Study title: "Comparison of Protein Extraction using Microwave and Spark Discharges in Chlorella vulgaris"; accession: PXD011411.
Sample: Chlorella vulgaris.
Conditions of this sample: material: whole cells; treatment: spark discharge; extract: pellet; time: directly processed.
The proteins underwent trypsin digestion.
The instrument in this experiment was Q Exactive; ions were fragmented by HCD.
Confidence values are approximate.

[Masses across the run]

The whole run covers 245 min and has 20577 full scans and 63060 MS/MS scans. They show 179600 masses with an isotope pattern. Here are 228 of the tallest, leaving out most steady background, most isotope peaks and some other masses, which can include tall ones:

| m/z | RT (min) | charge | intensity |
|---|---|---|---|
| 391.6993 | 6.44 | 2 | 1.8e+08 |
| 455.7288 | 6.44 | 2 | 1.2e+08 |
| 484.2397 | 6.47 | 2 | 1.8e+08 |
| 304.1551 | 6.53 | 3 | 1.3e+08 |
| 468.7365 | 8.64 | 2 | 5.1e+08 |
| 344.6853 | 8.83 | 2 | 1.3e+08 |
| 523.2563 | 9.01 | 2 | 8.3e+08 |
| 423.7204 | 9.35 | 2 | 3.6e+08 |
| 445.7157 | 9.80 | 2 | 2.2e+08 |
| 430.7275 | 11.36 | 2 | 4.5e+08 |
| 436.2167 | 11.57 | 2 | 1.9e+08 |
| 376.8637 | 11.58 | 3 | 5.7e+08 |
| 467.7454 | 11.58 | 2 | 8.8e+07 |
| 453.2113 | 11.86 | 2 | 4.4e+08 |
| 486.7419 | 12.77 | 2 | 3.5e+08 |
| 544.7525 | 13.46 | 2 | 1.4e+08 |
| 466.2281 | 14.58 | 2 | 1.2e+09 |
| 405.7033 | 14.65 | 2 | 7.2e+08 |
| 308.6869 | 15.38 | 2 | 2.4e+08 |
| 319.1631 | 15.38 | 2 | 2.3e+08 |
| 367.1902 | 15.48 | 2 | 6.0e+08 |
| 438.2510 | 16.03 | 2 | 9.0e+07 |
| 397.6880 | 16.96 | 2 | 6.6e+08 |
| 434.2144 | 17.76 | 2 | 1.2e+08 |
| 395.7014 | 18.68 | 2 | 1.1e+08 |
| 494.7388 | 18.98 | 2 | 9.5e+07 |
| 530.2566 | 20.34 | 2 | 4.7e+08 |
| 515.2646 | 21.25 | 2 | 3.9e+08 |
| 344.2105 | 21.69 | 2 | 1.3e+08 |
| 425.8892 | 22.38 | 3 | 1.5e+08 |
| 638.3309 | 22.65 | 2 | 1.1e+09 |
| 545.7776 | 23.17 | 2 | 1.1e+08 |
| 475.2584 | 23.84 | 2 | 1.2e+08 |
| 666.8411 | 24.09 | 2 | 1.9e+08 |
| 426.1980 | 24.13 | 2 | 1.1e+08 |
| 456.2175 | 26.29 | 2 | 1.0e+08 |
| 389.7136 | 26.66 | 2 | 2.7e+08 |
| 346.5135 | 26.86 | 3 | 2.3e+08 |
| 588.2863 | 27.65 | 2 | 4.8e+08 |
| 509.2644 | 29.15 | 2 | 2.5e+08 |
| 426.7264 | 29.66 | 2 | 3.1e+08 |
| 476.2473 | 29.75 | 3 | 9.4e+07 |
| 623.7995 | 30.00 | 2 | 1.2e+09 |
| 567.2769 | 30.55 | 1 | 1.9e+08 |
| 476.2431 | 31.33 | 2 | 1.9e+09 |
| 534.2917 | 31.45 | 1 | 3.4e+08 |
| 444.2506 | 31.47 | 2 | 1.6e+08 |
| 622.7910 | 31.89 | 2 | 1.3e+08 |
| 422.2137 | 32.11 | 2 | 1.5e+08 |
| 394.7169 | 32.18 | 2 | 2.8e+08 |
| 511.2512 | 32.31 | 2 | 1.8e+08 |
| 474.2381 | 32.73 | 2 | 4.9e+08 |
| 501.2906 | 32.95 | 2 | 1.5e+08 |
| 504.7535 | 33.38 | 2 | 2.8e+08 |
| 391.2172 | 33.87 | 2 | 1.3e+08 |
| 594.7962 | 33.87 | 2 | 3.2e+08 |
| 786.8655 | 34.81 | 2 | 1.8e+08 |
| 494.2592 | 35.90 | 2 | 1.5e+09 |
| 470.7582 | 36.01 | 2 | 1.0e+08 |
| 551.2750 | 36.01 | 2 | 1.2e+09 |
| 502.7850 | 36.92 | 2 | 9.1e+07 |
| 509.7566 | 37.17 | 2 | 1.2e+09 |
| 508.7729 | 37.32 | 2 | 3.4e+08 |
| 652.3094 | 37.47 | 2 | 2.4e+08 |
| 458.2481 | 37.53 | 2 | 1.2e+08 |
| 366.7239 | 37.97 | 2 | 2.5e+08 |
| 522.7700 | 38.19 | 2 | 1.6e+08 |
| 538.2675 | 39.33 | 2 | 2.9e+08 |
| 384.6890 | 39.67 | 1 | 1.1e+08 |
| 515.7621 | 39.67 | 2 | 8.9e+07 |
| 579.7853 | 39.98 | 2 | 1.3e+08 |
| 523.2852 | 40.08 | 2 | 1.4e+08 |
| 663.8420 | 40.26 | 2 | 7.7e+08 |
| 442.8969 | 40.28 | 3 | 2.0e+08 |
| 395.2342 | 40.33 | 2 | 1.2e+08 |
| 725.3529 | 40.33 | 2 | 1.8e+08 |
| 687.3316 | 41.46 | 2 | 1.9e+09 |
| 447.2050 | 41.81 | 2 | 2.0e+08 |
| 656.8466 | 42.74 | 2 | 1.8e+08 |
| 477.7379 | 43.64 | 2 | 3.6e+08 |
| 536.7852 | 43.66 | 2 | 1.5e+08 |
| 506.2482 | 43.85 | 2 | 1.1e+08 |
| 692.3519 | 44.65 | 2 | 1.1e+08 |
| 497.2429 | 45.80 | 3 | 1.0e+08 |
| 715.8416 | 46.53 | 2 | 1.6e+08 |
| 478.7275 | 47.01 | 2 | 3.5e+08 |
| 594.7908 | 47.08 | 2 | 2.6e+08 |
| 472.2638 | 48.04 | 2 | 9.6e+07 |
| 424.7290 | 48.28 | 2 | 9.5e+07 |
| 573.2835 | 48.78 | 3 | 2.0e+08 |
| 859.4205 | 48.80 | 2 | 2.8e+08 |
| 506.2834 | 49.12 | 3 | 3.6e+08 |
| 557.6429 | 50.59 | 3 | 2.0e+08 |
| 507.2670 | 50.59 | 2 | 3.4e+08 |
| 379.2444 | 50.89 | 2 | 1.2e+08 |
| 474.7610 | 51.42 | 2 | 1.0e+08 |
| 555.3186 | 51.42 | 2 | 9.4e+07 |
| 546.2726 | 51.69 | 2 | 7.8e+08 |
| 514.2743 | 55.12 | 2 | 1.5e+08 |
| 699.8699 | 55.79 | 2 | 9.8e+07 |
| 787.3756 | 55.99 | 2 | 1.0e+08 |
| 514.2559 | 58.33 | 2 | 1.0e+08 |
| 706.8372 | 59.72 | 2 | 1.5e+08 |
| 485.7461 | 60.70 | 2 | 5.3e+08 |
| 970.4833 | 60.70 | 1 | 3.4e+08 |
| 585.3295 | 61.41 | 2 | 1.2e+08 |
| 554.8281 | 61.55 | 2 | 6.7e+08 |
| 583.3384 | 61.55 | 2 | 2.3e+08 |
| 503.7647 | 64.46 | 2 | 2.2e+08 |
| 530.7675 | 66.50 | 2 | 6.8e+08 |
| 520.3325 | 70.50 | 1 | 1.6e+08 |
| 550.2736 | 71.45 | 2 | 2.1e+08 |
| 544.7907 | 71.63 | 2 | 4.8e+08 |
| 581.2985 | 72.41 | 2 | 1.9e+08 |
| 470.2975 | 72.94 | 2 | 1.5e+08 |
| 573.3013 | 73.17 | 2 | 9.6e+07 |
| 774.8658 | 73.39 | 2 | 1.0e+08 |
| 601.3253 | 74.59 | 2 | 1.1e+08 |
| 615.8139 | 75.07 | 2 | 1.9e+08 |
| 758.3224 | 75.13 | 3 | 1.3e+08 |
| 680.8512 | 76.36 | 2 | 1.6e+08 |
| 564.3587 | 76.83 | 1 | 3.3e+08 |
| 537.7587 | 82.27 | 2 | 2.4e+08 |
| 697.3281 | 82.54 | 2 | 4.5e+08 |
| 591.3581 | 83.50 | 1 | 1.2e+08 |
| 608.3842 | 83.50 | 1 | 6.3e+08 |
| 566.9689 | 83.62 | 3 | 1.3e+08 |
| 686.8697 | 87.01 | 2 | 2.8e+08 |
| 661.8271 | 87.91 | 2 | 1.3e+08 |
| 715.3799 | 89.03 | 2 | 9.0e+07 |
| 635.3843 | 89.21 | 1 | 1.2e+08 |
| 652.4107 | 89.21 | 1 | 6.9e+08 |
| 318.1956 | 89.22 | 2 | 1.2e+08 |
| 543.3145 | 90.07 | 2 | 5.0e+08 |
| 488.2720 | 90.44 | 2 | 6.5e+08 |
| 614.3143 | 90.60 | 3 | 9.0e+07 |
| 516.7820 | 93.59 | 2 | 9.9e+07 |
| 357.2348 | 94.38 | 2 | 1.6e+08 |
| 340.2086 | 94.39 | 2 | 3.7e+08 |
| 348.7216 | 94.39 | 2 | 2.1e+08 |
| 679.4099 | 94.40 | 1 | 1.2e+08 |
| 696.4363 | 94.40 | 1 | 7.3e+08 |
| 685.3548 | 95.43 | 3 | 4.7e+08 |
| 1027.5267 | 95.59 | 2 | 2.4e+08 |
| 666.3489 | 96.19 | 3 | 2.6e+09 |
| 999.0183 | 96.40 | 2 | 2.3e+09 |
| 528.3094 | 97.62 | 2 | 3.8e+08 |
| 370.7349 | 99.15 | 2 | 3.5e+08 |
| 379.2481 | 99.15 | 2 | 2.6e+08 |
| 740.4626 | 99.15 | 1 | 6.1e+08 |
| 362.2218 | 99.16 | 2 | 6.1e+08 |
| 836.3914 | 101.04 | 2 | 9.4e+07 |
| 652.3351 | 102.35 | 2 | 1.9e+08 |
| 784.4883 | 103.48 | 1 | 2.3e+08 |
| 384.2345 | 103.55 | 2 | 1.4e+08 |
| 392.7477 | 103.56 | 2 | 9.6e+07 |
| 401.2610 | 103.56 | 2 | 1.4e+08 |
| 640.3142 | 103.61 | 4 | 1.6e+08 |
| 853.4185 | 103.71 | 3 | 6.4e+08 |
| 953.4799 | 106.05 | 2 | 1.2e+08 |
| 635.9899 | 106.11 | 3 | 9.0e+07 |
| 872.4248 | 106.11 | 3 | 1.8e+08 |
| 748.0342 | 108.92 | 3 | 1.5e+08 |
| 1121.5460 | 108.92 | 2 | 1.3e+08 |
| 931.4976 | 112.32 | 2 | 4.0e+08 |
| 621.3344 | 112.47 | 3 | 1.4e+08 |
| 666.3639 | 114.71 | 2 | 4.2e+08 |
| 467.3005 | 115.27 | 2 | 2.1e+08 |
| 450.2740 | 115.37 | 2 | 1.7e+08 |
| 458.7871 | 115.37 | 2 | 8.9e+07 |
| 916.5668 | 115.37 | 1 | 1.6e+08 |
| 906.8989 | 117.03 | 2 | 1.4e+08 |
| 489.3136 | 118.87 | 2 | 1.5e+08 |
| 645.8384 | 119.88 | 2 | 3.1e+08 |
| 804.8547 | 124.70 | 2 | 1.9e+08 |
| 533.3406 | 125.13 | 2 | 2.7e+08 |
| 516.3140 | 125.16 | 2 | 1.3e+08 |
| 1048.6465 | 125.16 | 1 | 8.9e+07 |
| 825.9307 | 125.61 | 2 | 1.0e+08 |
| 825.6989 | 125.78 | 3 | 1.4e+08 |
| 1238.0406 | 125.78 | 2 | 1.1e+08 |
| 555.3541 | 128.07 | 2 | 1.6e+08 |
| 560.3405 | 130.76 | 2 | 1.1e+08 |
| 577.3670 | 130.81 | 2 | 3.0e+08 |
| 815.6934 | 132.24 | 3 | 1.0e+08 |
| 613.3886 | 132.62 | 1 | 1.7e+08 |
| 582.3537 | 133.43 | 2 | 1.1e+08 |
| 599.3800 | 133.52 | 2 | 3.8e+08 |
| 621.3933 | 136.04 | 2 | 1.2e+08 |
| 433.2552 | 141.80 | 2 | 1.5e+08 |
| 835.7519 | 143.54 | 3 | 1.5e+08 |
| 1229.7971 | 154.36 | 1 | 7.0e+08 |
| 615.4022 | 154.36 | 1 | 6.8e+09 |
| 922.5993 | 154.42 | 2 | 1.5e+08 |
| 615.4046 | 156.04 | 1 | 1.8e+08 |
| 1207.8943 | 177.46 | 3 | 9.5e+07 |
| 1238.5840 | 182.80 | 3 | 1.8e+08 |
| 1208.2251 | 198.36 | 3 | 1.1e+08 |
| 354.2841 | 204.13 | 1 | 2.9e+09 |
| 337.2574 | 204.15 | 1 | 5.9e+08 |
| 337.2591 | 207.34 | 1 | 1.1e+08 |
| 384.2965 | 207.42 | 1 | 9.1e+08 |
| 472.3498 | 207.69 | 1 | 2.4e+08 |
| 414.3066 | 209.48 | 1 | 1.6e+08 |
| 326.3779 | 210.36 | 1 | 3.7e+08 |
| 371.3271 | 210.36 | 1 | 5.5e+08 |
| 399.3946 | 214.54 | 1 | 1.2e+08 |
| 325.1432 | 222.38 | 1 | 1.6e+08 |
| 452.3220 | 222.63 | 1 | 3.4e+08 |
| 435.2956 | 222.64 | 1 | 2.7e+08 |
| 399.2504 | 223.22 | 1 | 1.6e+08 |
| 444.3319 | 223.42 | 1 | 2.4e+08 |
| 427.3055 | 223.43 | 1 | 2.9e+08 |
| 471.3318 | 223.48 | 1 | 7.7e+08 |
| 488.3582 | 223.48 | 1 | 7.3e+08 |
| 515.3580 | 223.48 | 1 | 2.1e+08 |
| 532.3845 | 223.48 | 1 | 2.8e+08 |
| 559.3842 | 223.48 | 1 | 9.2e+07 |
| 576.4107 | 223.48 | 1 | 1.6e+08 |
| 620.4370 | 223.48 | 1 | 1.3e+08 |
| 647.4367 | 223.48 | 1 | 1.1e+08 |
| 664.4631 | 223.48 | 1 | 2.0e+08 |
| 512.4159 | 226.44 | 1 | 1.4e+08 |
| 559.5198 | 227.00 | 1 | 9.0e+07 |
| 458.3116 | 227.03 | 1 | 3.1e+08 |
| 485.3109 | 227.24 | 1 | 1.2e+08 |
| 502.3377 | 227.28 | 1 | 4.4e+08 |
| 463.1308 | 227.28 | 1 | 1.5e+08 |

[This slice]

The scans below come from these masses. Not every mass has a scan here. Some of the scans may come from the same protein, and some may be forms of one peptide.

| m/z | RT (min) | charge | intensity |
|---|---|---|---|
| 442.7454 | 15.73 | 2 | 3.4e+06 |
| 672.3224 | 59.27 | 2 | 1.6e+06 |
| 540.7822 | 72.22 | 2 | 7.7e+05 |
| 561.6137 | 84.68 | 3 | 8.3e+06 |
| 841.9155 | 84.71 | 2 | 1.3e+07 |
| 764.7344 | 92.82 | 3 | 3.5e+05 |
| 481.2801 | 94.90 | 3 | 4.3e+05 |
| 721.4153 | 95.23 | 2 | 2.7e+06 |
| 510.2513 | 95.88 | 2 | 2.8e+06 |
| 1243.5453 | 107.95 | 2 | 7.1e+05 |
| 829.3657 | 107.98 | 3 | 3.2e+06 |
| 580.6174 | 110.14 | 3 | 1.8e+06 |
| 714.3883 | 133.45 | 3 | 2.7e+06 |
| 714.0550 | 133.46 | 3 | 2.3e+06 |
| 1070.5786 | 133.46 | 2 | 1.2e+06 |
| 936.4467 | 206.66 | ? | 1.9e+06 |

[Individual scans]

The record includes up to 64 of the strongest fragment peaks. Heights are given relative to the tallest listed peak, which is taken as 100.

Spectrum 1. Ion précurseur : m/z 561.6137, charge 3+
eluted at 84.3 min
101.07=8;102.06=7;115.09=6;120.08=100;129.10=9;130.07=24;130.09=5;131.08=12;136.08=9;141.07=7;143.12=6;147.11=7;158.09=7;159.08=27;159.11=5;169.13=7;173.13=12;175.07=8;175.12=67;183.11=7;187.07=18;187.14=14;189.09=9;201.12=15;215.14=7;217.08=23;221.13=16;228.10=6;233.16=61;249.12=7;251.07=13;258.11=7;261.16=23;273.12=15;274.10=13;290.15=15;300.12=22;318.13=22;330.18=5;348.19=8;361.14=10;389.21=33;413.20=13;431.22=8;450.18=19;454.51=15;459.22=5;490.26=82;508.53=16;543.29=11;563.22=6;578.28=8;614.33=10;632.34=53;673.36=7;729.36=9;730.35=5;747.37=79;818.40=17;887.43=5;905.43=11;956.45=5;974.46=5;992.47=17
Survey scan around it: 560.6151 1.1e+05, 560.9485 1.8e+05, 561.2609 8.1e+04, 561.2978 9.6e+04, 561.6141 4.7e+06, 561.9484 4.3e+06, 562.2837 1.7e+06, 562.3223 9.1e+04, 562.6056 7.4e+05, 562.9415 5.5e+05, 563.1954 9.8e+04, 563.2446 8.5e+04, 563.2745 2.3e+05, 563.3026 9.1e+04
Peptide: FLSETLSSADAATVDR (99%)
Source protein: Secreted protein (D9Q98_009395, A0A9D4YX65)
Peak annotations: [(175.12, "y1"), (290.15, "y2"), (389.21, "y3"), (490.26, "y4"), (632.34, "y6"), (747.37, "y7"), (818.40, "y8"), (905.43, "y9"), (992.47, "y10"), (261.16, "b2"), (348.19, "b3"), (578.28, "b5"), (158.09, "y1-NH3"), (273.12, "y2-NH3"), (543.29, "y5-H2O"), (614.33, "y6-H2O"), (729.36, "y7-H2O"), (887.43, "y9-H2O"), (974.46, "y10-H2O"), (330.18, "b3-H2O"), (459.22, "b4-H2O"), (673.36, "b6-H2O"), (233.16, "a2"), (131.08, "internal-SA-CO"), (141.07, "internal-SA-H2O"), (159.08, "internal-SA"), (173.13, "internal-LS-CO"), (175.07, "internal-SS"), (183.11, "internal-LS-H2O"), (187.07, "internal-AD"), (187.14, "internal-TL-CO"), (189.09, "internal-SE-CO"), (201.12, "internal-LS"), (215.14, "internal-TL"), (217.08, "internal-SE"), (258.11, "internal-ADA"), (274.10, "internal-SAD"), (300.12, "internal-SET-H2O"), (318.13, "internal-SET"), (361.14, "internal-SSAD"), (431.22, "internal-LSET"), (102.06, "imm(E)"), (120.08, "imm(F)")]

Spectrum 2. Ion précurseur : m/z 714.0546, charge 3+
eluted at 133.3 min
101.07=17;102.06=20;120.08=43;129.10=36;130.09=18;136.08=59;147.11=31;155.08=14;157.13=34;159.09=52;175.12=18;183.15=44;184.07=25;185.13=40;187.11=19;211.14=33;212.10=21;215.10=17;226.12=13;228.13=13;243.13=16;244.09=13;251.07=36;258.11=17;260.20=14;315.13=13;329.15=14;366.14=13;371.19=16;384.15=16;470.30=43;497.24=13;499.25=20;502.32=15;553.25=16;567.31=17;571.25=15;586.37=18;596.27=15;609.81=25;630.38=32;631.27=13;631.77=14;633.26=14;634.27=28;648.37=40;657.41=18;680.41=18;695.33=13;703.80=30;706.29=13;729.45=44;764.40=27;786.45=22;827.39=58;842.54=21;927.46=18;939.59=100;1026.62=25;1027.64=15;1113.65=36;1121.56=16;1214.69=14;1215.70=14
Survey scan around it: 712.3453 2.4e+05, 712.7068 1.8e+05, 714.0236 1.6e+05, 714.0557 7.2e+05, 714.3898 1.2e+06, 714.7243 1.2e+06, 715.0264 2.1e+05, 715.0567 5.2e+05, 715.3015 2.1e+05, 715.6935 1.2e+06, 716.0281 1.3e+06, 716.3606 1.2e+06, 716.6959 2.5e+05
Peptide: LAENAGGVDVTSSPLVQELLK (99%)
Source protein: Uncharacterized protein (D9Q98_008836, A0A9D4TIQ2)
Peak annotations: [(147.11, "y1"), (260.20, "y2"), (502.32, "y4"), (630.38, "y5"), (729.45, "y6"), (842.54, "y7"), (939.59, "y8"), (1026.62, "y9"), (1113.65, "y10"), (1214.69, "y11"), (185.13, "b2"), (499.25, "b5"), (827.39, "b9"), (129.10, "y1-H2O"), (130.09, "y1-NH3"), (596.27, "b7-NH3"), (695.33, "b8-NH3"), (157.13, "a2"), (329.15, "internal-GGVD"), (371.19, "internal-QEL"), (567.31, "internal-PLVQE"), (101.07, "imm(Q)"), (102.06, "imm(E)"), (1215.70, "y11 M+1")]

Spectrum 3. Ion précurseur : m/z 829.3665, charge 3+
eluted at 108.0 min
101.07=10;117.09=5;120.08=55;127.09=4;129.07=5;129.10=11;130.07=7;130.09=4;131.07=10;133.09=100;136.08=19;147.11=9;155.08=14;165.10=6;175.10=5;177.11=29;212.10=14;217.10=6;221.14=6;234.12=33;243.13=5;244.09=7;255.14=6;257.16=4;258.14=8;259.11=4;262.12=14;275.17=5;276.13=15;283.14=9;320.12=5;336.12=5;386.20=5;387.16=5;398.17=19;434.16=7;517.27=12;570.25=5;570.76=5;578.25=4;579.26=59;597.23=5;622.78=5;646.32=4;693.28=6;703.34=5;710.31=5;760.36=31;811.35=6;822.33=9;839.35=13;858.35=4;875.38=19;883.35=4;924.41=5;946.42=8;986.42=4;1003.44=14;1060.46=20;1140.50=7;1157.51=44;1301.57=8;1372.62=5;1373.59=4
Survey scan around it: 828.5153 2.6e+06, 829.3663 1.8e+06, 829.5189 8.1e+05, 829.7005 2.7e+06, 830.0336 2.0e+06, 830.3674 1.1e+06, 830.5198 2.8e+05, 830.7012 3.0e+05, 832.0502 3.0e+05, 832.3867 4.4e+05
Peptide: NFGDYLEFQAGSPGGADGGENQQK (99%)
Source protein: Uncharacterized protein (D9Q98_008836, A0A9D4TIQ2)
Peak annotations: [(147.11, "y1"), (275.17, "y2"), (517.27, "y4"), (646.32, "y5"), (703.34, "y6"), (760.36, "y7"), (875.38, "y8"), (946.42, "y9"), (1003.44, "y10"), (1060.46, "y11"), (1157.51, "y12"), (579.26, "y12 2+"), (622.78, "y13 2+"), (1301.57, "y14"), (1372.62, "y15"), (262.12, "b2"), (434.16, "b4"), (597.23, "b5"), (710.31, "b6"), (839.35, "b7"), (986.42, "b8"), (129.10, "y1-H2O"), (130.09, "y1-NH3"), (257.16, "y2-H2O"), (258.14, "y2-NH3"), (386.20, "y3-NH3"), (858.35, "y8-NH3"), (1140.50, "y12-NH3"), (570.25, "y12-H2O 2+"), (693.28, "b6-NH3"), (822.33, "b7-NH3"), (234.12, "a2"), (127.09, "internal-PG-CO"), (129.07, "internal-AG"), (155.08, "internal-PG"), (212.10, "internal-PGG"), (243.13, "internal-LE"), (244.09, "internal-EN"), (276.13, "internal-FQ"), (283.14, "internal-PGGA"), (320.12, "internal-FGD"), (336.12, "internal-GDY"), (398.17, "internal-PGGAD"), (101.07, "imm(Q)"), (120.08, "imm(F)"), (136.08, "imm(Y)"), (570.76, "y12-H2O 2+ M+1")]

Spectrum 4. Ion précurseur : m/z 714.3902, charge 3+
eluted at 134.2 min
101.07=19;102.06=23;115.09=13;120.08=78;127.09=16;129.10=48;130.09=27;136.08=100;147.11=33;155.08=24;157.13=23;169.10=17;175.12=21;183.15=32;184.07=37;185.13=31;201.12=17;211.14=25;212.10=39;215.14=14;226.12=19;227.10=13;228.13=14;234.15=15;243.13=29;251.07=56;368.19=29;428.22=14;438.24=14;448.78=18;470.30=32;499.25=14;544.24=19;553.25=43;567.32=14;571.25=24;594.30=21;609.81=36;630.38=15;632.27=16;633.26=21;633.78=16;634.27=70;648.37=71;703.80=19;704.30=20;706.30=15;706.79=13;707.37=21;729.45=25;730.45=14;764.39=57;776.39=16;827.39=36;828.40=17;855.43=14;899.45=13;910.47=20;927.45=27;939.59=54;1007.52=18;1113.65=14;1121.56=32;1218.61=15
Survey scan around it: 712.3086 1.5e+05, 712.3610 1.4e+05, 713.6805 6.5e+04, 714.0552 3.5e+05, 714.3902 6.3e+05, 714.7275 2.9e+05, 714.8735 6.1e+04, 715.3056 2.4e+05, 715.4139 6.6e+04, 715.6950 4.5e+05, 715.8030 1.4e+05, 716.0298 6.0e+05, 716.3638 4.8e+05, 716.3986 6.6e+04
Peptide: LAENAGGVDVTSSPLVQELLK picked at isotope +1 (90%)
Source protein: Uncharacterized protein (D9Q98_008836, A0A9D4TIQ2)
Peak annotations: [(147.11, "y1"), (630.38, "y5"), (729.45, "y6"), (939.59, "y8"), (470.30, "y8 2+"), (1113.65, "y10"), (185.13, "b2"), (499.25, "b5"), (827.39, "b9"), (129.10, "y1-H2O"), (130.09, "y1-NH3"), (648.37, "y12-H2O 2+"), (157.13, "a2"), (567.32, "internal-PLVQE"), (101.07, "imm(Q)"), (102.06, "imm(E)")]

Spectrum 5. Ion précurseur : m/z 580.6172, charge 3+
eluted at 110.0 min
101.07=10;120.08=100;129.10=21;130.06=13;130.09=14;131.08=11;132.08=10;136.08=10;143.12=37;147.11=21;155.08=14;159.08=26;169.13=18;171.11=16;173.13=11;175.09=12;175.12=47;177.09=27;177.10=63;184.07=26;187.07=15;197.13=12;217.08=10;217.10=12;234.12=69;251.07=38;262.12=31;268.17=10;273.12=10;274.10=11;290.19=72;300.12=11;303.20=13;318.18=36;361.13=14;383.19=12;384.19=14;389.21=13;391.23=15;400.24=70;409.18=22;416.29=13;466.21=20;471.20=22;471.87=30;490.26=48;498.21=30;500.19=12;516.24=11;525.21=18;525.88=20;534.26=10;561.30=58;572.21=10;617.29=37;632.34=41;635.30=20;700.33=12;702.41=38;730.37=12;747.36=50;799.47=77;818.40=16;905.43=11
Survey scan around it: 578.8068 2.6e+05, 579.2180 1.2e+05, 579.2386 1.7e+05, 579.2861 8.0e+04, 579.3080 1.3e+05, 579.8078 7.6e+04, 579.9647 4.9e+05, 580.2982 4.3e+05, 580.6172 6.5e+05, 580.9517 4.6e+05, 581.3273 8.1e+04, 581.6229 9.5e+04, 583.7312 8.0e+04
Against scan 1, this peptide measures about 57.01 Da heavier. Recurring here: that scan's y1, y3, y4, y6, y7, y8 and y9. Moved by the same mass: scan 1's b5 to 635.30.
Peptide: [Carbamidomethyl]-FLSETLSSADAATVDR (65%); alternatively another sequence or form (35%)
Source protein: Secreted protein (D9Q98_009395, A0A9D4YX65), if the peptide is right
Peak annotations: [(175.12, "y1"), (389.21, "y3"), (490.26, "y4"), (561.30, "y5"), (632.34, "y6"), (747.36, "y7"), (818.40, "y8"), (905.43, "y9"), (318.18, "b2"), (534.26, "b4"), (635.30, "b5"), (273.12, "y2-NH3"), (516.24, "b4-H2O"), (617.29, "b5-H2O"), (730.37, "b6-H2O"), (177.10, "a1"), (290.19, "a2"), (131.08, "internal-SA-CO"), (159.08, "internal-SA"), (187.07, "internal-AD"), (361.13, "internal-SSAD"), (120.08, "imm(F)")]

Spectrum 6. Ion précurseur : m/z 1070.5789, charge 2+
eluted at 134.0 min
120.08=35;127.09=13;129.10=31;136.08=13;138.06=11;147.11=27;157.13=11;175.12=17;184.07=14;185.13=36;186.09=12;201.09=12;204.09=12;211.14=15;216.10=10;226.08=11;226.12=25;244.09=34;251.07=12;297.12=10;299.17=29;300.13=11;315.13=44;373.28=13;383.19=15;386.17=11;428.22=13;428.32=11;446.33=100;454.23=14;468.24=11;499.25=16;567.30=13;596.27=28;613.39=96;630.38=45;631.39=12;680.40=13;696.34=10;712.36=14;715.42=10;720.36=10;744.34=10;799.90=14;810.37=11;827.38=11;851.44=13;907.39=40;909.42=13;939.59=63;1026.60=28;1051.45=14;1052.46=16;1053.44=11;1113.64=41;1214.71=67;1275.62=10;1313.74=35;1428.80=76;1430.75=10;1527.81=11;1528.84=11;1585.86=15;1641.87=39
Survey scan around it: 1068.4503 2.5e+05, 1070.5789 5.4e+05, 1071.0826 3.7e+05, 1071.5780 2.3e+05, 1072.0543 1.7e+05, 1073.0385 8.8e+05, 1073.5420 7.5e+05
The same neutral mass as scan 2, in a different charge state. The peaks in common include that scan's b5, b9, y1, y5, y8, y9, y10 and y11.
Peptide: LAENAGGVDVTSSPLVQELLK (98%)
Source protein: Uncharacterized protein (D9Q98_008836, A0A9D4TIQ2)
Peak annotations: [(147.11, "y1"), (373.28, "y3"), (630.38, "y5"), (939.59, "y8"), (1026.60, "y9"), (1113.64, "y10"), (1214.71, "y11"), (1313.74, "y12"), (1428.80, "y13"), (185.13, "b2"), (428.22, "b4"), (499.25, "b5"), (712.36, "b8"), (827.38, "b9"), (129.10, "y1-H2O"), (596.27, "b7-NH3"), (810.37, "b9-NH3"), (909.42, "b10-NH3"), (157.13, "a2"), (186.09, "internal-AGG"), (297.12, "internal-AEN-H2O"), (300.13, "internal-NAGG"), (315.13, "internal-AEN"), (386.17, "internal-AENA"), (680.40, "internal-PLVQEL")]

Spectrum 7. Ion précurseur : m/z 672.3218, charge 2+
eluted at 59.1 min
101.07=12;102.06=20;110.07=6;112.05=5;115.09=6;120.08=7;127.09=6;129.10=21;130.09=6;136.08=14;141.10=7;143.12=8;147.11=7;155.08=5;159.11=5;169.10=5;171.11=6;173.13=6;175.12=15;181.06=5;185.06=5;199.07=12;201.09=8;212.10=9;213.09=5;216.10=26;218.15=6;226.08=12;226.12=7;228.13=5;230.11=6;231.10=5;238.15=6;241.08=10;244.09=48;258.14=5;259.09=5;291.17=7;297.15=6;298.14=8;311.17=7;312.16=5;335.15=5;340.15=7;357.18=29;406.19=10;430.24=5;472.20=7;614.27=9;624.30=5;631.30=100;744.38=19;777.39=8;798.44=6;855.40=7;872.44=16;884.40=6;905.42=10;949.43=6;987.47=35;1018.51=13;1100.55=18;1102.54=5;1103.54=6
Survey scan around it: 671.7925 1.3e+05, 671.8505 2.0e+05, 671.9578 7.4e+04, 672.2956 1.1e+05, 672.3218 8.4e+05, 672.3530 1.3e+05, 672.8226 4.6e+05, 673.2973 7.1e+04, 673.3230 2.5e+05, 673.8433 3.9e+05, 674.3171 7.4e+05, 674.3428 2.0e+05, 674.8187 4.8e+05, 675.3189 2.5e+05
Peptide: NELDQLPQAC[Carbamidomethyl]R (99%)
Source protein: Secreted protein (D9Q98_009395, A0A9D4YX65)
Peak annotations: [(175.12, "y1"), (335.15, "y2"), (406.19, "y3"), (631.30, "y5"), (744.38, "y6"), (872.44, "y7"), (987.47, "y8"), (1100.55, "y9"), (244.09, "b2"), (357.18, "b3"), (472.20, "b4"), (614.27, "y5-NH3"), (226.08, "b2-H2O"), (340.15, "b3-NH3"), (216.10, "a2"), (226.12, "internal-PQ"), (297.15, "internal-PQA"), (101.07, "imm(Q)"), (102.06, "imm(E)")]

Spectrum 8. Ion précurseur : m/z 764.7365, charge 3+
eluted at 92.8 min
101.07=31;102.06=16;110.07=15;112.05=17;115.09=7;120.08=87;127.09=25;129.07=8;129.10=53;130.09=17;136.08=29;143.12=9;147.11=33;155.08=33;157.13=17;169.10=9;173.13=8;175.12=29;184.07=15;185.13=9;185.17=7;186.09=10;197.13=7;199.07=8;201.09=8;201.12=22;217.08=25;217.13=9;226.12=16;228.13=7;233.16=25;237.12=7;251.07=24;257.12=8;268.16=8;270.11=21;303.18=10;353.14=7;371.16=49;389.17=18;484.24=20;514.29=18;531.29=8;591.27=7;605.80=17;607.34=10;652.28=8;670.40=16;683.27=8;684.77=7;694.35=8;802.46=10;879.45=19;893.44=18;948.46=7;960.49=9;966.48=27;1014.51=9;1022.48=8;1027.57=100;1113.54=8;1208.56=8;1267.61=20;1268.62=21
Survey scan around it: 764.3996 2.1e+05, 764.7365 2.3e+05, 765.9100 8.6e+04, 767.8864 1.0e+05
Peptide: ALVKPGSVIAM[Oxidation]GQEAQYEVQR picked at isotope +2 (70%); alternatively ALVKP[Oxidation]GSVIAMGQEAQYEVQR picked at isotope +2 (10%); alternatively another sequence or form (20%)
The fragments leave the site open.
Source protein: FHA domain-containing protein (D9Q98_008326, A0A9D4YTA8), if the peptide is right
Peak annotations, assuming the first: [(175.12, "y1"), (303.18, "y2"), (531.29, "y4"), (694.35, "y5"), (893.44, "y7"), (1022.48, "y8"), (185.13, "b2"), (157.13, "a2"), (101.07, "imm(Q)"), (102.06, "imm(E)"), (136.08, "imm(Y)")]

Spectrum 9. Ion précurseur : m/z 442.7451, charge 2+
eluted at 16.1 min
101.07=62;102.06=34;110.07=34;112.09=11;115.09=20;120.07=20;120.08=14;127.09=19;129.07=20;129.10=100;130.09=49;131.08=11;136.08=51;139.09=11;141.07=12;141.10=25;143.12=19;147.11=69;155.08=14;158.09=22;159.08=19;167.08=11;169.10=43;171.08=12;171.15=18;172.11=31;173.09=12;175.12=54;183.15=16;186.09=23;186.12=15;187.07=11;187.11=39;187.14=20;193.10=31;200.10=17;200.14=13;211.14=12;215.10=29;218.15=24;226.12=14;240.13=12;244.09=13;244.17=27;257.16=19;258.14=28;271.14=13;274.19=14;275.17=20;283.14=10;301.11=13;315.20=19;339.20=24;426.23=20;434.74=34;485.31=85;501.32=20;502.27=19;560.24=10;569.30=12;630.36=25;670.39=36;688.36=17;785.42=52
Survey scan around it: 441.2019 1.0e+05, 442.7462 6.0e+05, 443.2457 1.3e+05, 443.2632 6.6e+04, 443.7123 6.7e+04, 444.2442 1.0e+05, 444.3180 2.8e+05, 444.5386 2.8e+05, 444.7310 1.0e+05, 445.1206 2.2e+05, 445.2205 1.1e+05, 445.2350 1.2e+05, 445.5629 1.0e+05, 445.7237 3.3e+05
Peptide: VDGQPLQK (98%)
Source protein: FHA domain-containing protein (D9Q98_008326, A0A9D4YTA8)
Peak annotations: [(147.11, "y1"), (275.17, "y2"), (485.31, "y4"), (670.39, "y6"), (785.42, "y7"), (215.10, "b2"), (129.10, "y1-H2O"), (130.09, "y1-NH3"), (257.16, "y2-H2O"), (258.14, "y2-NH3"), (187.11, "a2"), (283.14, "internal-GQP"), (301.11, "internal-DGQ"), (339.20, "internal-QPL"), (101.07, "imm(Q)")]

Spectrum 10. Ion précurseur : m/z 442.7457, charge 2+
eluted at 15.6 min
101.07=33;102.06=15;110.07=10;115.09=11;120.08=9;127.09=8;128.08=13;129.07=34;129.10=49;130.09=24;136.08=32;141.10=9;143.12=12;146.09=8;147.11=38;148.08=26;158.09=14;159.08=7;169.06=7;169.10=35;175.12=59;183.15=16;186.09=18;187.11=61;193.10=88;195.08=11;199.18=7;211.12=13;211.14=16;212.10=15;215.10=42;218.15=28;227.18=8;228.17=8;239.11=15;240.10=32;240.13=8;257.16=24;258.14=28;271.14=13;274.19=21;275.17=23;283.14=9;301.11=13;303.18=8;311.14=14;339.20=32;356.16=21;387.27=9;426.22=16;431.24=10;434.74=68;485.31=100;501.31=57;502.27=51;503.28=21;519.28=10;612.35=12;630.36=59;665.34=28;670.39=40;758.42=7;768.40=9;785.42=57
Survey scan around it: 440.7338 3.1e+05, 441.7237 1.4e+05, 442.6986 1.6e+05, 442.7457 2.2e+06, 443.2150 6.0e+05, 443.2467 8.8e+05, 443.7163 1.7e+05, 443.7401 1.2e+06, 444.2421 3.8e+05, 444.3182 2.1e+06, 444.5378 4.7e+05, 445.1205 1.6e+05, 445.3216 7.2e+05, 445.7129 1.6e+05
The same precursor as scan 9. Recurring here: scan 9's b2, y1, y2, y4, y6 and y7.
Peptide: VDGQPLQK (98%)
Source protein: FHA domain-containing protein (D9Q98_008326, A0A9D4YTA8)
Peak annotations: [(147.11, "y1"), (275.17, "y2"), (485.31, "y4"), (670.39, "y6"), (785.42, "y7"), (215.10, "b2"), (129.10, "y1-H2O"), (130.09, "y1-NH3"), (257.16, "y2-H2O"), (258.14, "y2-NH3"), (187.11, "a2"), (283.14, "internal-GQP"), (301.11, "internal-DGQ"), (339.20, "internal-QPL"), (101.07, "imm(Q)")]

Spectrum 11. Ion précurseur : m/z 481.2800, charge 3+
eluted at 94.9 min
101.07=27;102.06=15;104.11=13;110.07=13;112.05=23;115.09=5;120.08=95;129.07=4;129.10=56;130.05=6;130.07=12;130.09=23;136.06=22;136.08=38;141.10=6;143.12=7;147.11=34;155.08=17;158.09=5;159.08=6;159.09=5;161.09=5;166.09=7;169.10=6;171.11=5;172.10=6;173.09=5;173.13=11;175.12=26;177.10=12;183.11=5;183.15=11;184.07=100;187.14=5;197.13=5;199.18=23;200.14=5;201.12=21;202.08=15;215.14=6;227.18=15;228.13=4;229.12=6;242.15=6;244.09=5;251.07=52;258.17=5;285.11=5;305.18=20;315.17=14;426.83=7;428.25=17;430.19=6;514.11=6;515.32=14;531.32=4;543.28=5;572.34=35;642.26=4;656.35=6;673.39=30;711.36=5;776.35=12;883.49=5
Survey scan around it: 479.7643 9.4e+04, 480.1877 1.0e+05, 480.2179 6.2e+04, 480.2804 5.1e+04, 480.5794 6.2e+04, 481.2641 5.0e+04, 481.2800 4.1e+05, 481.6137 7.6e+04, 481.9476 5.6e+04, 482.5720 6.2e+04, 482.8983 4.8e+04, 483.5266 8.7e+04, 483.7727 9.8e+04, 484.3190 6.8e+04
Peptide: ILSNIDLTGPIGTK (99%)
Source protein: FHA domain-containing protein (D9Q98_008326, A0A9D4YTA8)
Peak annotations: [(147.11, "y1"), (305.18, "y3"), (515.32, "y5"), (258.17, "y5 2+"), (572.34, "y6"), (673.39, "y7"), (227.18, "b2"), (428.25, "b4"), (129.10, "y1-H2O"), (130.09, "y1-NH3"), (201.12, "y4-NH3 2+"), (883.49, "y9-H2O"), (199.18, "a2"), (315.17, "internal-LSN"), (430.19, "internal-SNID")]

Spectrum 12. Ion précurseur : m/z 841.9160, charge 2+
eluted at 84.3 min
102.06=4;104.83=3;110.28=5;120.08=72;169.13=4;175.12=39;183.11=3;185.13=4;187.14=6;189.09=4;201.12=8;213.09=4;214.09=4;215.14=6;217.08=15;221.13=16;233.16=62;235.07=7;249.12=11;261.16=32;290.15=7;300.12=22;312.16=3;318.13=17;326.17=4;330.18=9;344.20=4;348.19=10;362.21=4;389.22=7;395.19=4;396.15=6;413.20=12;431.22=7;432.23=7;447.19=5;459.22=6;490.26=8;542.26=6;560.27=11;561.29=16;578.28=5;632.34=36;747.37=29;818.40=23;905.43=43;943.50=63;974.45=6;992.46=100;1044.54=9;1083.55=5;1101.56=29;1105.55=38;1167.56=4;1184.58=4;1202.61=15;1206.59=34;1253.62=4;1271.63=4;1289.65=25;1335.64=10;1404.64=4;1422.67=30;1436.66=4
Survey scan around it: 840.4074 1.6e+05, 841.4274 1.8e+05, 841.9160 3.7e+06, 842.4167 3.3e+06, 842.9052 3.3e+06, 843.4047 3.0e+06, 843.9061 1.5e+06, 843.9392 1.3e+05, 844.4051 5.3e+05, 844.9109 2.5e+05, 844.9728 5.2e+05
The same neutral mass as scan 1, in a different charge state and at about the same time. The peaks in common include that scan's y2, y3, y4, y6, y7, y8, y9 and y10.
Peptide: FLSETLSSADAATVDR (99%)
Source protein: Secreted protein (D9Q98_009395, A0A9D4YX65)
Peak annotations: [(175.12, "y1"), (290.15, "y2"), (389.22, "y3"), (490.26, "y4"), (632.34, "y6"), (747.37, "y7"), (818.40, "y8"), (905.43, "y9"), (992.46, "y10"), (1105.55, "y11"), (1206.59, "y12"), (1335.64, "y13"), (1422.67, "y14"), (261.16, "b2"), (348.19, "b3"), (578.28, "b5"), (974.45, "y10-H2O"), (330.18, "b3-H2O"), (459.22, "b4-H2O"), (560.27, "b5-H2O"), (233.16, "a2"), (183.11, "internal-LS-H2O"), (187.14, "internal-TL-CO"), (189.09, "internal-SE-CO"), (201.12, "internal-LS"), (215.14, "internal-TL"), (217.08, "internal-SE"), (300.12, "internal-SET-H2O"), (318.13, "internal-SET"), (102.06, "imm(E)"), (120.08, "imm(F)")]
Another precursor seems to contribute: TFM[Oxidation]STGTPVSVEAWR (2+, m/z 842.90): b2 249.12, y3 432.23, y8 943.50, y9 1044.54, y10 1101.56, y11 1202.61, y12 1289.65

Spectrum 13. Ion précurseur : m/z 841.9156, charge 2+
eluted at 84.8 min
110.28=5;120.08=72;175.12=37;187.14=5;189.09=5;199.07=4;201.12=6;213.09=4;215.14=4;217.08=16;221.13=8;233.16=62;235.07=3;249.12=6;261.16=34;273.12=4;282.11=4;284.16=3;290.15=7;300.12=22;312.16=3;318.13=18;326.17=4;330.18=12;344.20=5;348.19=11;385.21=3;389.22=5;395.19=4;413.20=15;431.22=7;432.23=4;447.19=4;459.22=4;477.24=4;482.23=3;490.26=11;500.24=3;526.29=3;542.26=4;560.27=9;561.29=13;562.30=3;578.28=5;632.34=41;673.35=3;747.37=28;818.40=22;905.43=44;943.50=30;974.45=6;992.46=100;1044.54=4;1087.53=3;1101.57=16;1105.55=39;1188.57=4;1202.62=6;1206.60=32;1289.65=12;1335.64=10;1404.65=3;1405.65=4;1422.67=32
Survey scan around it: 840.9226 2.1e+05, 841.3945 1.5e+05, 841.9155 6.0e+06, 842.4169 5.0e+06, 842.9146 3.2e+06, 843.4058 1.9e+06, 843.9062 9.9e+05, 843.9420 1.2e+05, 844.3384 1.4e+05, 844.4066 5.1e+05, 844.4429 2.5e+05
The same precursor as scan 12. Recurring here: scan 12's y7, y8, y9, y10, y11, y12, y13 and y14.
Peptide: FLSETLSSADAATVDR (99%)
Source protein: Secreted protein (D9Q98_009395, A0A9D4YX65)
Peak annotations: [(175.12, "y1"), (290.15, "y2"), (389.22, "y3"), (490.26, "y4"), (632.34, "y6"), (747.37, "y7"), (818.40, "y8"), (905.43, "y9"), (992.46, "y10"), (1105.55, "y11"), (1206.60, "y12"), (1335.64, "y13"), (1422.67, "y14"), (261.16, "b2"), (348.19, "b3"), (477.24, "b4"), (578.28, "b5"), (273.12, "y2-NH3"), (974.45, "y10-H2O"), (1087.53, "y11-H2O"), (1404.65, "y14-H2O"), (1405.65, "y14-NH3"), (330.18, "b3-H2O"), (459.22, "b4-H2O"), (560.27, "b5-H2O"), (673.35, "b6-H2O"), (233.16, "a2"), (187.14, "internal-TL-CO"), (189.09, "internal-SE-CO"), (199.07, "internal-SE-H2O"), (201.12, "internal-LS"), (215.14, "internal-TL"), (217.08, "internal-SE"), (300.12, "internal-SET-H2O"), (318.13, "internal-SET"), (120.08, "imm(F)")]
Another precursor seems to contribute: TFM[Oxidation]STGTPVSVEAWR (2+, m/z 842.90): b2 249.12, y3 432.23, y8 943.50, y9 1044.54, y10 1101.57, y11 1202.62, y12 1289.65

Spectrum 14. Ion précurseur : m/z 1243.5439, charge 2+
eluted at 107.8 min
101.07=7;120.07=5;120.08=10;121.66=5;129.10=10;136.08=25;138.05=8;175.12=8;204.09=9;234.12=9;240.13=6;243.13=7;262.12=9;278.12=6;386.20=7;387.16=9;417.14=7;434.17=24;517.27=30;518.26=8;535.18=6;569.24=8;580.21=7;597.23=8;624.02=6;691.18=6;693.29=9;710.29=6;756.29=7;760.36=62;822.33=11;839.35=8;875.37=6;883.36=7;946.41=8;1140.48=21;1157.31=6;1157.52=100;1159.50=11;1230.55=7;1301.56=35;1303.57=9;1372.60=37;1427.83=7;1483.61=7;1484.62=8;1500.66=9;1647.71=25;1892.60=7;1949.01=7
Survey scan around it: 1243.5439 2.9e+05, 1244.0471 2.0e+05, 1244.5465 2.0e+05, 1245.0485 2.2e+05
Same neutral mass as scan 3, in a different charge state and at about the same time. The peaks in common include scan 3's b7, y4, y7, y8, y9, y12, y14 and y15.
Peptide: NFGDYLEFQAGSPGGADGGENQQK (99%)
Source protein: Uncharacterized protein (D9Q98_008836, A0A9D4TIQ2)
Peak annotations: [(517.27, "y4"), (760.36, "y7"), (875.37, "y8"), (946.41, "y9"), (1157.52, "y12"), (1301.56, "y14"), (1372.60, "y15"), (1500.66, "y16"), (1647.71, "y17"), (262.12, "b2"), (434.17, "b4"), (597.23, "b5"), (839.35, "b7"), (129.10, "y1-H2O"), (386.20, "y3-NH3"), (1140.48, "y12-NH3"), (1483.61, "y16-NH3"), (417.14, "b4-NH3"), (693.29, "b6-NH3"), (822.33, "b7-NH3"), (234.12, "a2"), (243.13, "internal-LE"), (518.26, "internal-LEFQ"), (101.07, "imm(Q)"), (120.08, "imm(F)"), (136.08, "imm(Y)"), (1484.62, "y16-NH3 M+1")]

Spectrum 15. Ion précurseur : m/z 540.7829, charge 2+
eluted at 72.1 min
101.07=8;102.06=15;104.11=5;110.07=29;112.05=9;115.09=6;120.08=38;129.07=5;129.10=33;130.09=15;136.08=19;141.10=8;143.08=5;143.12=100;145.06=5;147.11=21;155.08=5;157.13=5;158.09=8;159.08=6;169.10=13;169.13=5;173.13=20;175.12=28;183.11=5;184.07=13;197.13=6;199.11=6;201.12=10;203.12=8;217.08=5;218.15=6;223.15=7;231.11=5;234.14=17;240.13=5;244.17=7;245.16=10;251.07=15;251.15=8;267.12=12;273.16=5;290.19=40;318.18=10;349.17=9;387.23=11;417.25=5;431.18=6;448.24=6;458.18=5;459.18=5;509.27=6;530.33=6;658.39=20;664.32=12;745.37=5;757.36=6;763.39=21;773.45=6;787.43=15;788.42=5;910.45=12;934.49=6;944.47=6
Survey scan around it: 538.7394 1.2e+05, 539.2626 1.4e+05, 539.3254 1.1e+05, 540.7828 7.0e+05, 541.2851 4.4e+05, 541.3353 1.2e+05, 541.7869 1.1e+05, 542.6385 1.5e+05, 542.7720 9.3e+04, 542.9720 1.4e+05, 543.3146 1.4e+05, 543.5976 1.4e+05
Peptide: [Carbamidomethyl]-LFVTDVDSK (85%); alternatively another sequence or form (15%)
Source protein: FHA domain-containing protein (D9Q98_008326, A0A9D4YTA8)
Peak annotations: [(147.11, "y1"), (234.14, "y2"), (349.17, "y3"), (448.24, "y4"), (664.32, "y6"), (763.39, "y7"), (910.45, "y8"), (318.18, "b2"), (417.25, "b3"), (129.10, "y1-H2O"), (130.09, "y1-NH3"), (745.37, "y7-H2O"), (143.12, "a1"), (290.19, "a2"), (431.18, "internal-TDVD"), (120.08, "imm(F)")]

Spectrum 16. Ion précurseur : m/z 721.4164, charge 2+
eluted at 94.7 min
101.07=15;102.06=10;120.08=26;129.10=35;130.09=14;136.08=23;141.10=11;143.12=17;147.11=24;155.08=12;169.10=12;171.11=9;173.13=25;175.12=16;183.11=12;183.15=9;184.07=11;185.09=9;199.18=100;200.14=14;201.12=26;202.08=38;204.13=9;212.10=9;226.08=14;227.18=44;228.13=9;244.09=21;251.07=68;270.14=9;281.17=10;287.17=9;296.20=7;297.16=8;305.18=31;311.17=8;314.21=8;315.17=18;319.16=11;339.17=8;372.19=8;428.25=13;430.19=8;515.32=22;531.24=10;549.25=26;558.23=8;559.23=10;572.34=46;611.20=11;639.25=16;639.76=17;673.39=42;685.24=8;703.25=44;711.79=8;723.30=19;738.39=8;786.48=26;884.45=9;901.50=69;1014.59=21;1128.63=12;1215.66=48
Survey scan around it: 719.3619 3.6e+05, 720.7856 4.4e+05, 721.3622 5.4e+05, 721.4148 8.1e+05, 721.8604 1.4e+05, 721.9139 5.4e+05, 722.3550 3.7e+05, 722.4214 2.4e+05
Same neutral mass as scan 11, in a different charge state and at about the same time. The peaks in common include that scan's b2, b4, y1, y3, y5, y6 and y7.
Peptide: ILSNIDLTGPIGTK (99%)
Source protein: FHA domain-containing protein (D9Q98_008326, A0A9D4YTA8)
Peak annotations: [(147.11, "y1"), (305.18, "y3"), (515.32, "y5"), (572.34, "y6"), (673.39, "y7"), (786.48, "y8"), (901.50, "y9"), (1014.59, "y10"), (1128.63, "y11"), (1215.66, "y12"), (227.18, "b2"), (314.21, "b3"), (428.25, "b4"), (129.10, "y1-H2O"), (130.09, "y1-NH3"), (287.17, "y3-H2O"), (296.20, "b3-H2O"), (199.18, "a2"), (143.12, "internal-IG-CO"), (155.08, "internal-GP"), (171.11, "internal-IG"), (173.13, "internal-LS-CO"), (183.11, "internal-LS-H2O"), (184.07, "internal-SN-H2O"), (200.14, "internal-NI-CO"), (201.12, "internal-LS"), (202.08, "internal-SN"), (228.13, "internal-NI"), (297.16, "internal-LSN-H2O"), (315.17, "internal-LSN"), (430.19, "internal-SNID")]

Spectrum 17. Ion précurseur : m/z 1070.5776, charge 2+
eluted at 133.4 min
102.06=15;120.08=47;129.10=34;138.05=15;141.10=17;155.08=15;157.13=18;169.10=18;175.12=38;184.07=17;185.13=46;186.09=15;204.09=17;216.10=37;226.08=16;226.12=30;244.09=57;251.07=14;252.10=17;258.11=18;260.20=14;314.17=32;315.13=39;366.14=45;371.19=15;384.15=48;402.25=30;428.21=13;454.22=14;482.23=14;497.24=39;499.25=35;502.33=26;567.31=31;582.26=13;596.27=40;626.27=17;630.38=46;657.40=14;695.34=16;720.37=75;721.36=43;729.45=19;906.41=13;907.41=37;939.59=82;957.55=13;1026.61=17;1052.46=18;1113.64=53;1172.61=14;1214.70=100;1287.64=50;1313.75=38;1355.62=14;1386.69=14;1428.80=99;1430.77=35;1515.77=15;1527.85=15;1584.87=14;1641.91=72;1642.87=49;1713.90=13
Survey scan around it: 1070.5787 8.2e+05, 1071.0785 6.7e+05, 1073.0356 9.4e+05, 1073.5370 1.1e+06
The same neutral mass as scan 2, at another charge and at about the same time. Recurring here: scan 2's y2, y4, y5, y6, y8, y9, y10 and y11.
Peptide: LAENAGGVDVTSSPLVQELLK (99%)
Source protein: Uncharacterized protein (D9Q98_008836, A0A9D4TIQ2)
Peak annotations: [(260.20, "y2"), (502.33, "y4"), (630.38, "y5"), (729.45, "y6"), (939.59, "y8"), (1026.61, "y9"), (1113.64, "y10"), (1214.70, "y11"), (1313.75, "y12"), (1428.80, "y13"), (1527.85, "y14"), (1584.87, "y15"), (1641.91, "y16"), (185.13, "b2"), (314.17, "b3"), (428.21, "b4"), (499.25, "b5"), (129.10, "y1-H2O"), (482.23, "b5-NH3"), (596.27, "b7-NH3"), (695.34, "b8-NH3"), (157.13, "a2"), (186.09, "internal-NA"), (216.10, "internal-EN-CO"), (226.08, "internal-EN-H2O"), (244.09, "internal-EN"), (258.11, "internal-QE"), (315.13, "internal-AEN"), (371.19, "internal-QEL"), (567.31, "internal-PLVQE"), (102.06, "imm(E)")]

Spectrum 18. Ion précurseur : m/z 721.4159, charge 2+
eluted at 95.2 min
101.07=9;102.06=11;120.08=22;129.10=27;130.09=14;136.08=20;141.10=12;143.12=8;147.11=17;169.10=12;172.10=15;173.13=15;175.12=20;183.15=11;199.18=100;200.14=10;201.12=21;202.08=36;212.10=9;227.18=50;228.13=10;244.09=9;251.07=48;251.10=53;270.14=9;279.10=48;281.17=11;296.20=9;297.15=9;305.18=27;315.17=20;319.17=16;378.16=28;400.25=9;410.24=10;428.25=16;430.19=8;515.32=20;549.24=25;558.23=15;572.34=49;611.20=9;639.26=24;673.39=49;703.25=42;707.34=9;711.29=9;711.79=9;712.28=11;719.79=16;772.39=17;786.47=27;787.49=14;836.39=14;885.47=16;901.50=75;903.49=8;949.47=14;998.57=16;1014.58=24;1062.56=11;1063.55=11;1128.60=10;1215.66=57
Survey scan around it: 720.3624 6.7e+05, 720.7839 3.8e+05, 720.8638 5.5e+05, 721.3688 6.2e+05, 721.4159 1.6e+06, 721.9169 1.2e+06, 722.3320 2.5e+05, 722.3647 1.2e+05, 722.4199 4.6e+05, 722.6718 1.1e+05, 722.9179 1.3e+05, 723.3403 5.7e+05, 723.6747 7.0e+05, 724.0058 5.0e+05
The same neutral mass as scan 11, in a different charge state and at about the same time. The peaks in common include scan 11's b2, b4, y1, y3, y5, y6 and y7.
Peptide: ILSNIDLTGPIGTK (99%)
Source protein: FHA domain-containing protein (D9Q98_008326, A0A9D4YTA8)
Peak annotations: [(147.11, "y1"), (305.18, "y3"), (515.32, "y5"), (572.34, "y6"), (673.39, "y7"), (786.47, "y8"), (901.50, "y9"), (1014.58, "y10"), (1215.66, "y12"), (227.18, "b2"), (428.25, "b4"), (129.10, "y1-H2O"), (130.09, "y1-NH3"), (400.25, "y4-H2O"), (296.20, "b3-H2O"), (410.24, "b4-H2O"), (199.18, "a2"), (173.13, "internal-LS-CO"), (200.14, "internal-NI-CO"), (201.12, "internal-LS"), (202.08, "internal-SN"), (228.13, "internal-NI"), (297.15, "internal-LSN-H2O"), (315.17, "internal-LSN"), (430.19, "internal-SNID")]
Another precursor seems to contribute: DYVLLEM[Oxidation]QIGSR (2+, m/z 720.36): y1 175.12, b2 279.10, y3 319.17, b3 378.16, y7 836.39, y8 949.47, y9 1062.56

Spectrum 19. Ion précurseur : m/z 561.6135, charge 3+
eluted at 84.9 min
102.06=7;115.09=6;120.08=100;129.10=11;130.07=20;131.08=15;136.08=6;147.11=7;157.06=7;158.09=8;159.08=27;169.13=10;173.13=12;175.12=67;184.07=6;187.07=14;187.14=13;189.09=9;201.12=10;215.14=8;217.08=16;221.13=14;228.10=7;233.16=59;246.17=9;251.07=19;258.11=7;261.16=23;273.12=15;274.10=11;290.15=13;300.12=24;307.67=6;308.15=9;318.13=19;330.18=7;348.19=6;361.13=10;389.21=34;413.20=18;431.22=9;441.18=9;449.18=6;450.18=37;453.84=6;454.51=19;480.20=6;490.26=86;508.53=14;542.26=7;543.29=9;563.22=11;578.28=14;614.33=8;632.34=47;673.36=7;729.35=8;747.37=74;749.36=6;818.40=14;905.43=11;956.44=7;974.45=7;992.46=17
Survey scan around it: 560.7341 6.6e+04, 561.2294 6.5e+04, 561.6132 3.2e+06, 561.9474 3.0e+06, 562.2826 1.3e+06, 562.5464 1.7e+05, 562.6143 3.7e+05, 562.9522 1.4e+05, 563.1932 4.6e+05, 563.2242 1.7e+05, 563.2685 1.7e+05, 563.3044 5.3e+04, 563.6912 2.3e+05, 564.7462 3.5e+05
Same precursor as scan 1. Recurring here: that scan's y2, y3, y4, y6, y7, y8, y9 and y10.
Peptide: FLSETLSSADAATVDR (99%)
Source protein: Secreted protein (D9Q98_009395, A0A9D4YX65)
Peak annotations: [(175.12, "y1"), (290.15, "y2"), (389.21, "y3"), (490.26, "y4"), (632.34, "y6"), (747.37, "y7"), (818.40, "y8"), (905.43, "y9"), (992.46, "y10"), (261.16, "b2"), (348.19, "b3"), (578.28, "b5"), (158.09, "y1-NH3"), (273.12, "y2-NH3"), (543.29, "y5-H2O"), (614.33, "y6-H2O"), (307.67, "y6-H2O 2+"), (729.35, "y7-H2O"), (974.45, "y10-H2O"), (330.18, "b3-H2O"), (673.36, "b6-H2O"), (233.16, "a2"), (131.08, "internal-SA-CO"), (159.08, "internal-SA"), (173.13, "internal-LS-CO"), (187.07, "internal-AD"), (187.14, "internal-TL-CO"), (189.09, "internal-SE-CO"), (201.12, "internal-LS"), (215.14, "internal-TL"), (217.08, "internal-SE"), (258.11, "internal-ADA"), (274.10, "internal-SAD"), (300.12, "internal-SET-H2O"), (318.13, "internal-SET"), (361.13, "internal-SSAD"), (102.06, "imm(E)"), (120.08, "imm(F)")]

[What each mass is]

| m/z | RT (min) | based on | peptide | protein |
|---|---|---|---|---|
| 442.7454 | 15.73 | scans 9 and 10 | VDGQPLQK | FHA domain-containing protein (A0A9D4YTA8) |
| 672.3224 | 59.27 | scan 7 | NELDQLPQAC[Carbamidomethyl]R | Secreted protein (A0A9D4YX65) |
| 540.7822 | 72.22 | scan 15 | [Carbamidomethyl]-LFVTDVDSK | FHA domain-containing protein (A0A9D4YTA8) |
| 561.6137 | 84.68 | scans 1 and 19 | FLSETLSSADAATVDR | Secreted protein (A0A9D4YX65) |
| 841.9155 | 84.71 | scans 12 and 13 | FLSETLSSADAATVDR | Secreted protein (A0A9D4YX65) |
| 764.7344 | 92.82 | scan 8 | ALVKPGSVIAM[Oxidation]GQEAQYEVQR picked at isotope +2 (uncertain) | FHA domain-containing protein (A0A9D4YTA8), if the peptide is right |
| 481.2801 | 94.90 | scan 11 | ILSNIDLTGPIGTK | FHA domain-containing protein (A0A9D4YTA8) |
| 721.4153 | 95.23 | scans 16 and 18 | ILSNIDLTGPIGTK | FHA domain-containing protein (A0A9D4YTA8) |
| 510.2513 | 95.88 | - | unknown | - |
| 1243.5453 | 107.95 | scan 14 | NFGDYLEFQAGSPGGADGGENQQK | Uncharacterized protein (A0A9D4TIQ2) |
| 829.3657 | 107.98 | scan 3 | NFGDYLEFQAGSPGGADGGENQQK | Uncharacterized protein (A0A9D4TIQ2) |
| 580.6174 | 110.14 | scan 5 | [Carbamidomethyl]-FLSETLSSADAATVDR (uncertain) | Secreted protein (A0A9D4YX65), if the peptide is right |
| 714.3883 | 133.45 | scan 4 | LAENAGGVDVTSSPLVQELLK picked at isotope +1 | Uncharacterized protein (A0A9D4TIQ2) |
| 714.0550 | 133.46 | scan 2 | LAENAGGVDVTSSPLVQELLK | Uncharacterized protein (A0A9D4TIQ2) |
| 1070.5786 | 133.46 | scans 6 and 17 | LAENAGGVDVTSSPLVQELLK | Uncharacterized protein (A0A9D4TIQ2) |
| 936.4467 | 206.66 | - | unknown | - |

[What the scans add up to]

- Scans 1, 7, 12, 13 and 19: 2 peptides of Secreted protein (D9Q98_009395, A0A9D4YX65). These scans cover residues 107-117 and 120-135 of its 166 residues. Scan 5 may belong here too.
- Scans 2, 3, 4, 6, 14 and 17: 2 peptides of Uncharacterized protein (D9Q98_008836, A0A9D4TIQ2). These scans cover residues 53-73 and 94-117 of its 144 residues.
- Scans 9, 10, 11, 15, 16 and 18: 3 peptides of FHA domain-containing protein (D9Q98_008326, A0A9D4YTA8). These scans cover residues 18-31, 76-84 and 89-96 of its 126 residues. Scan 8 may belong here too.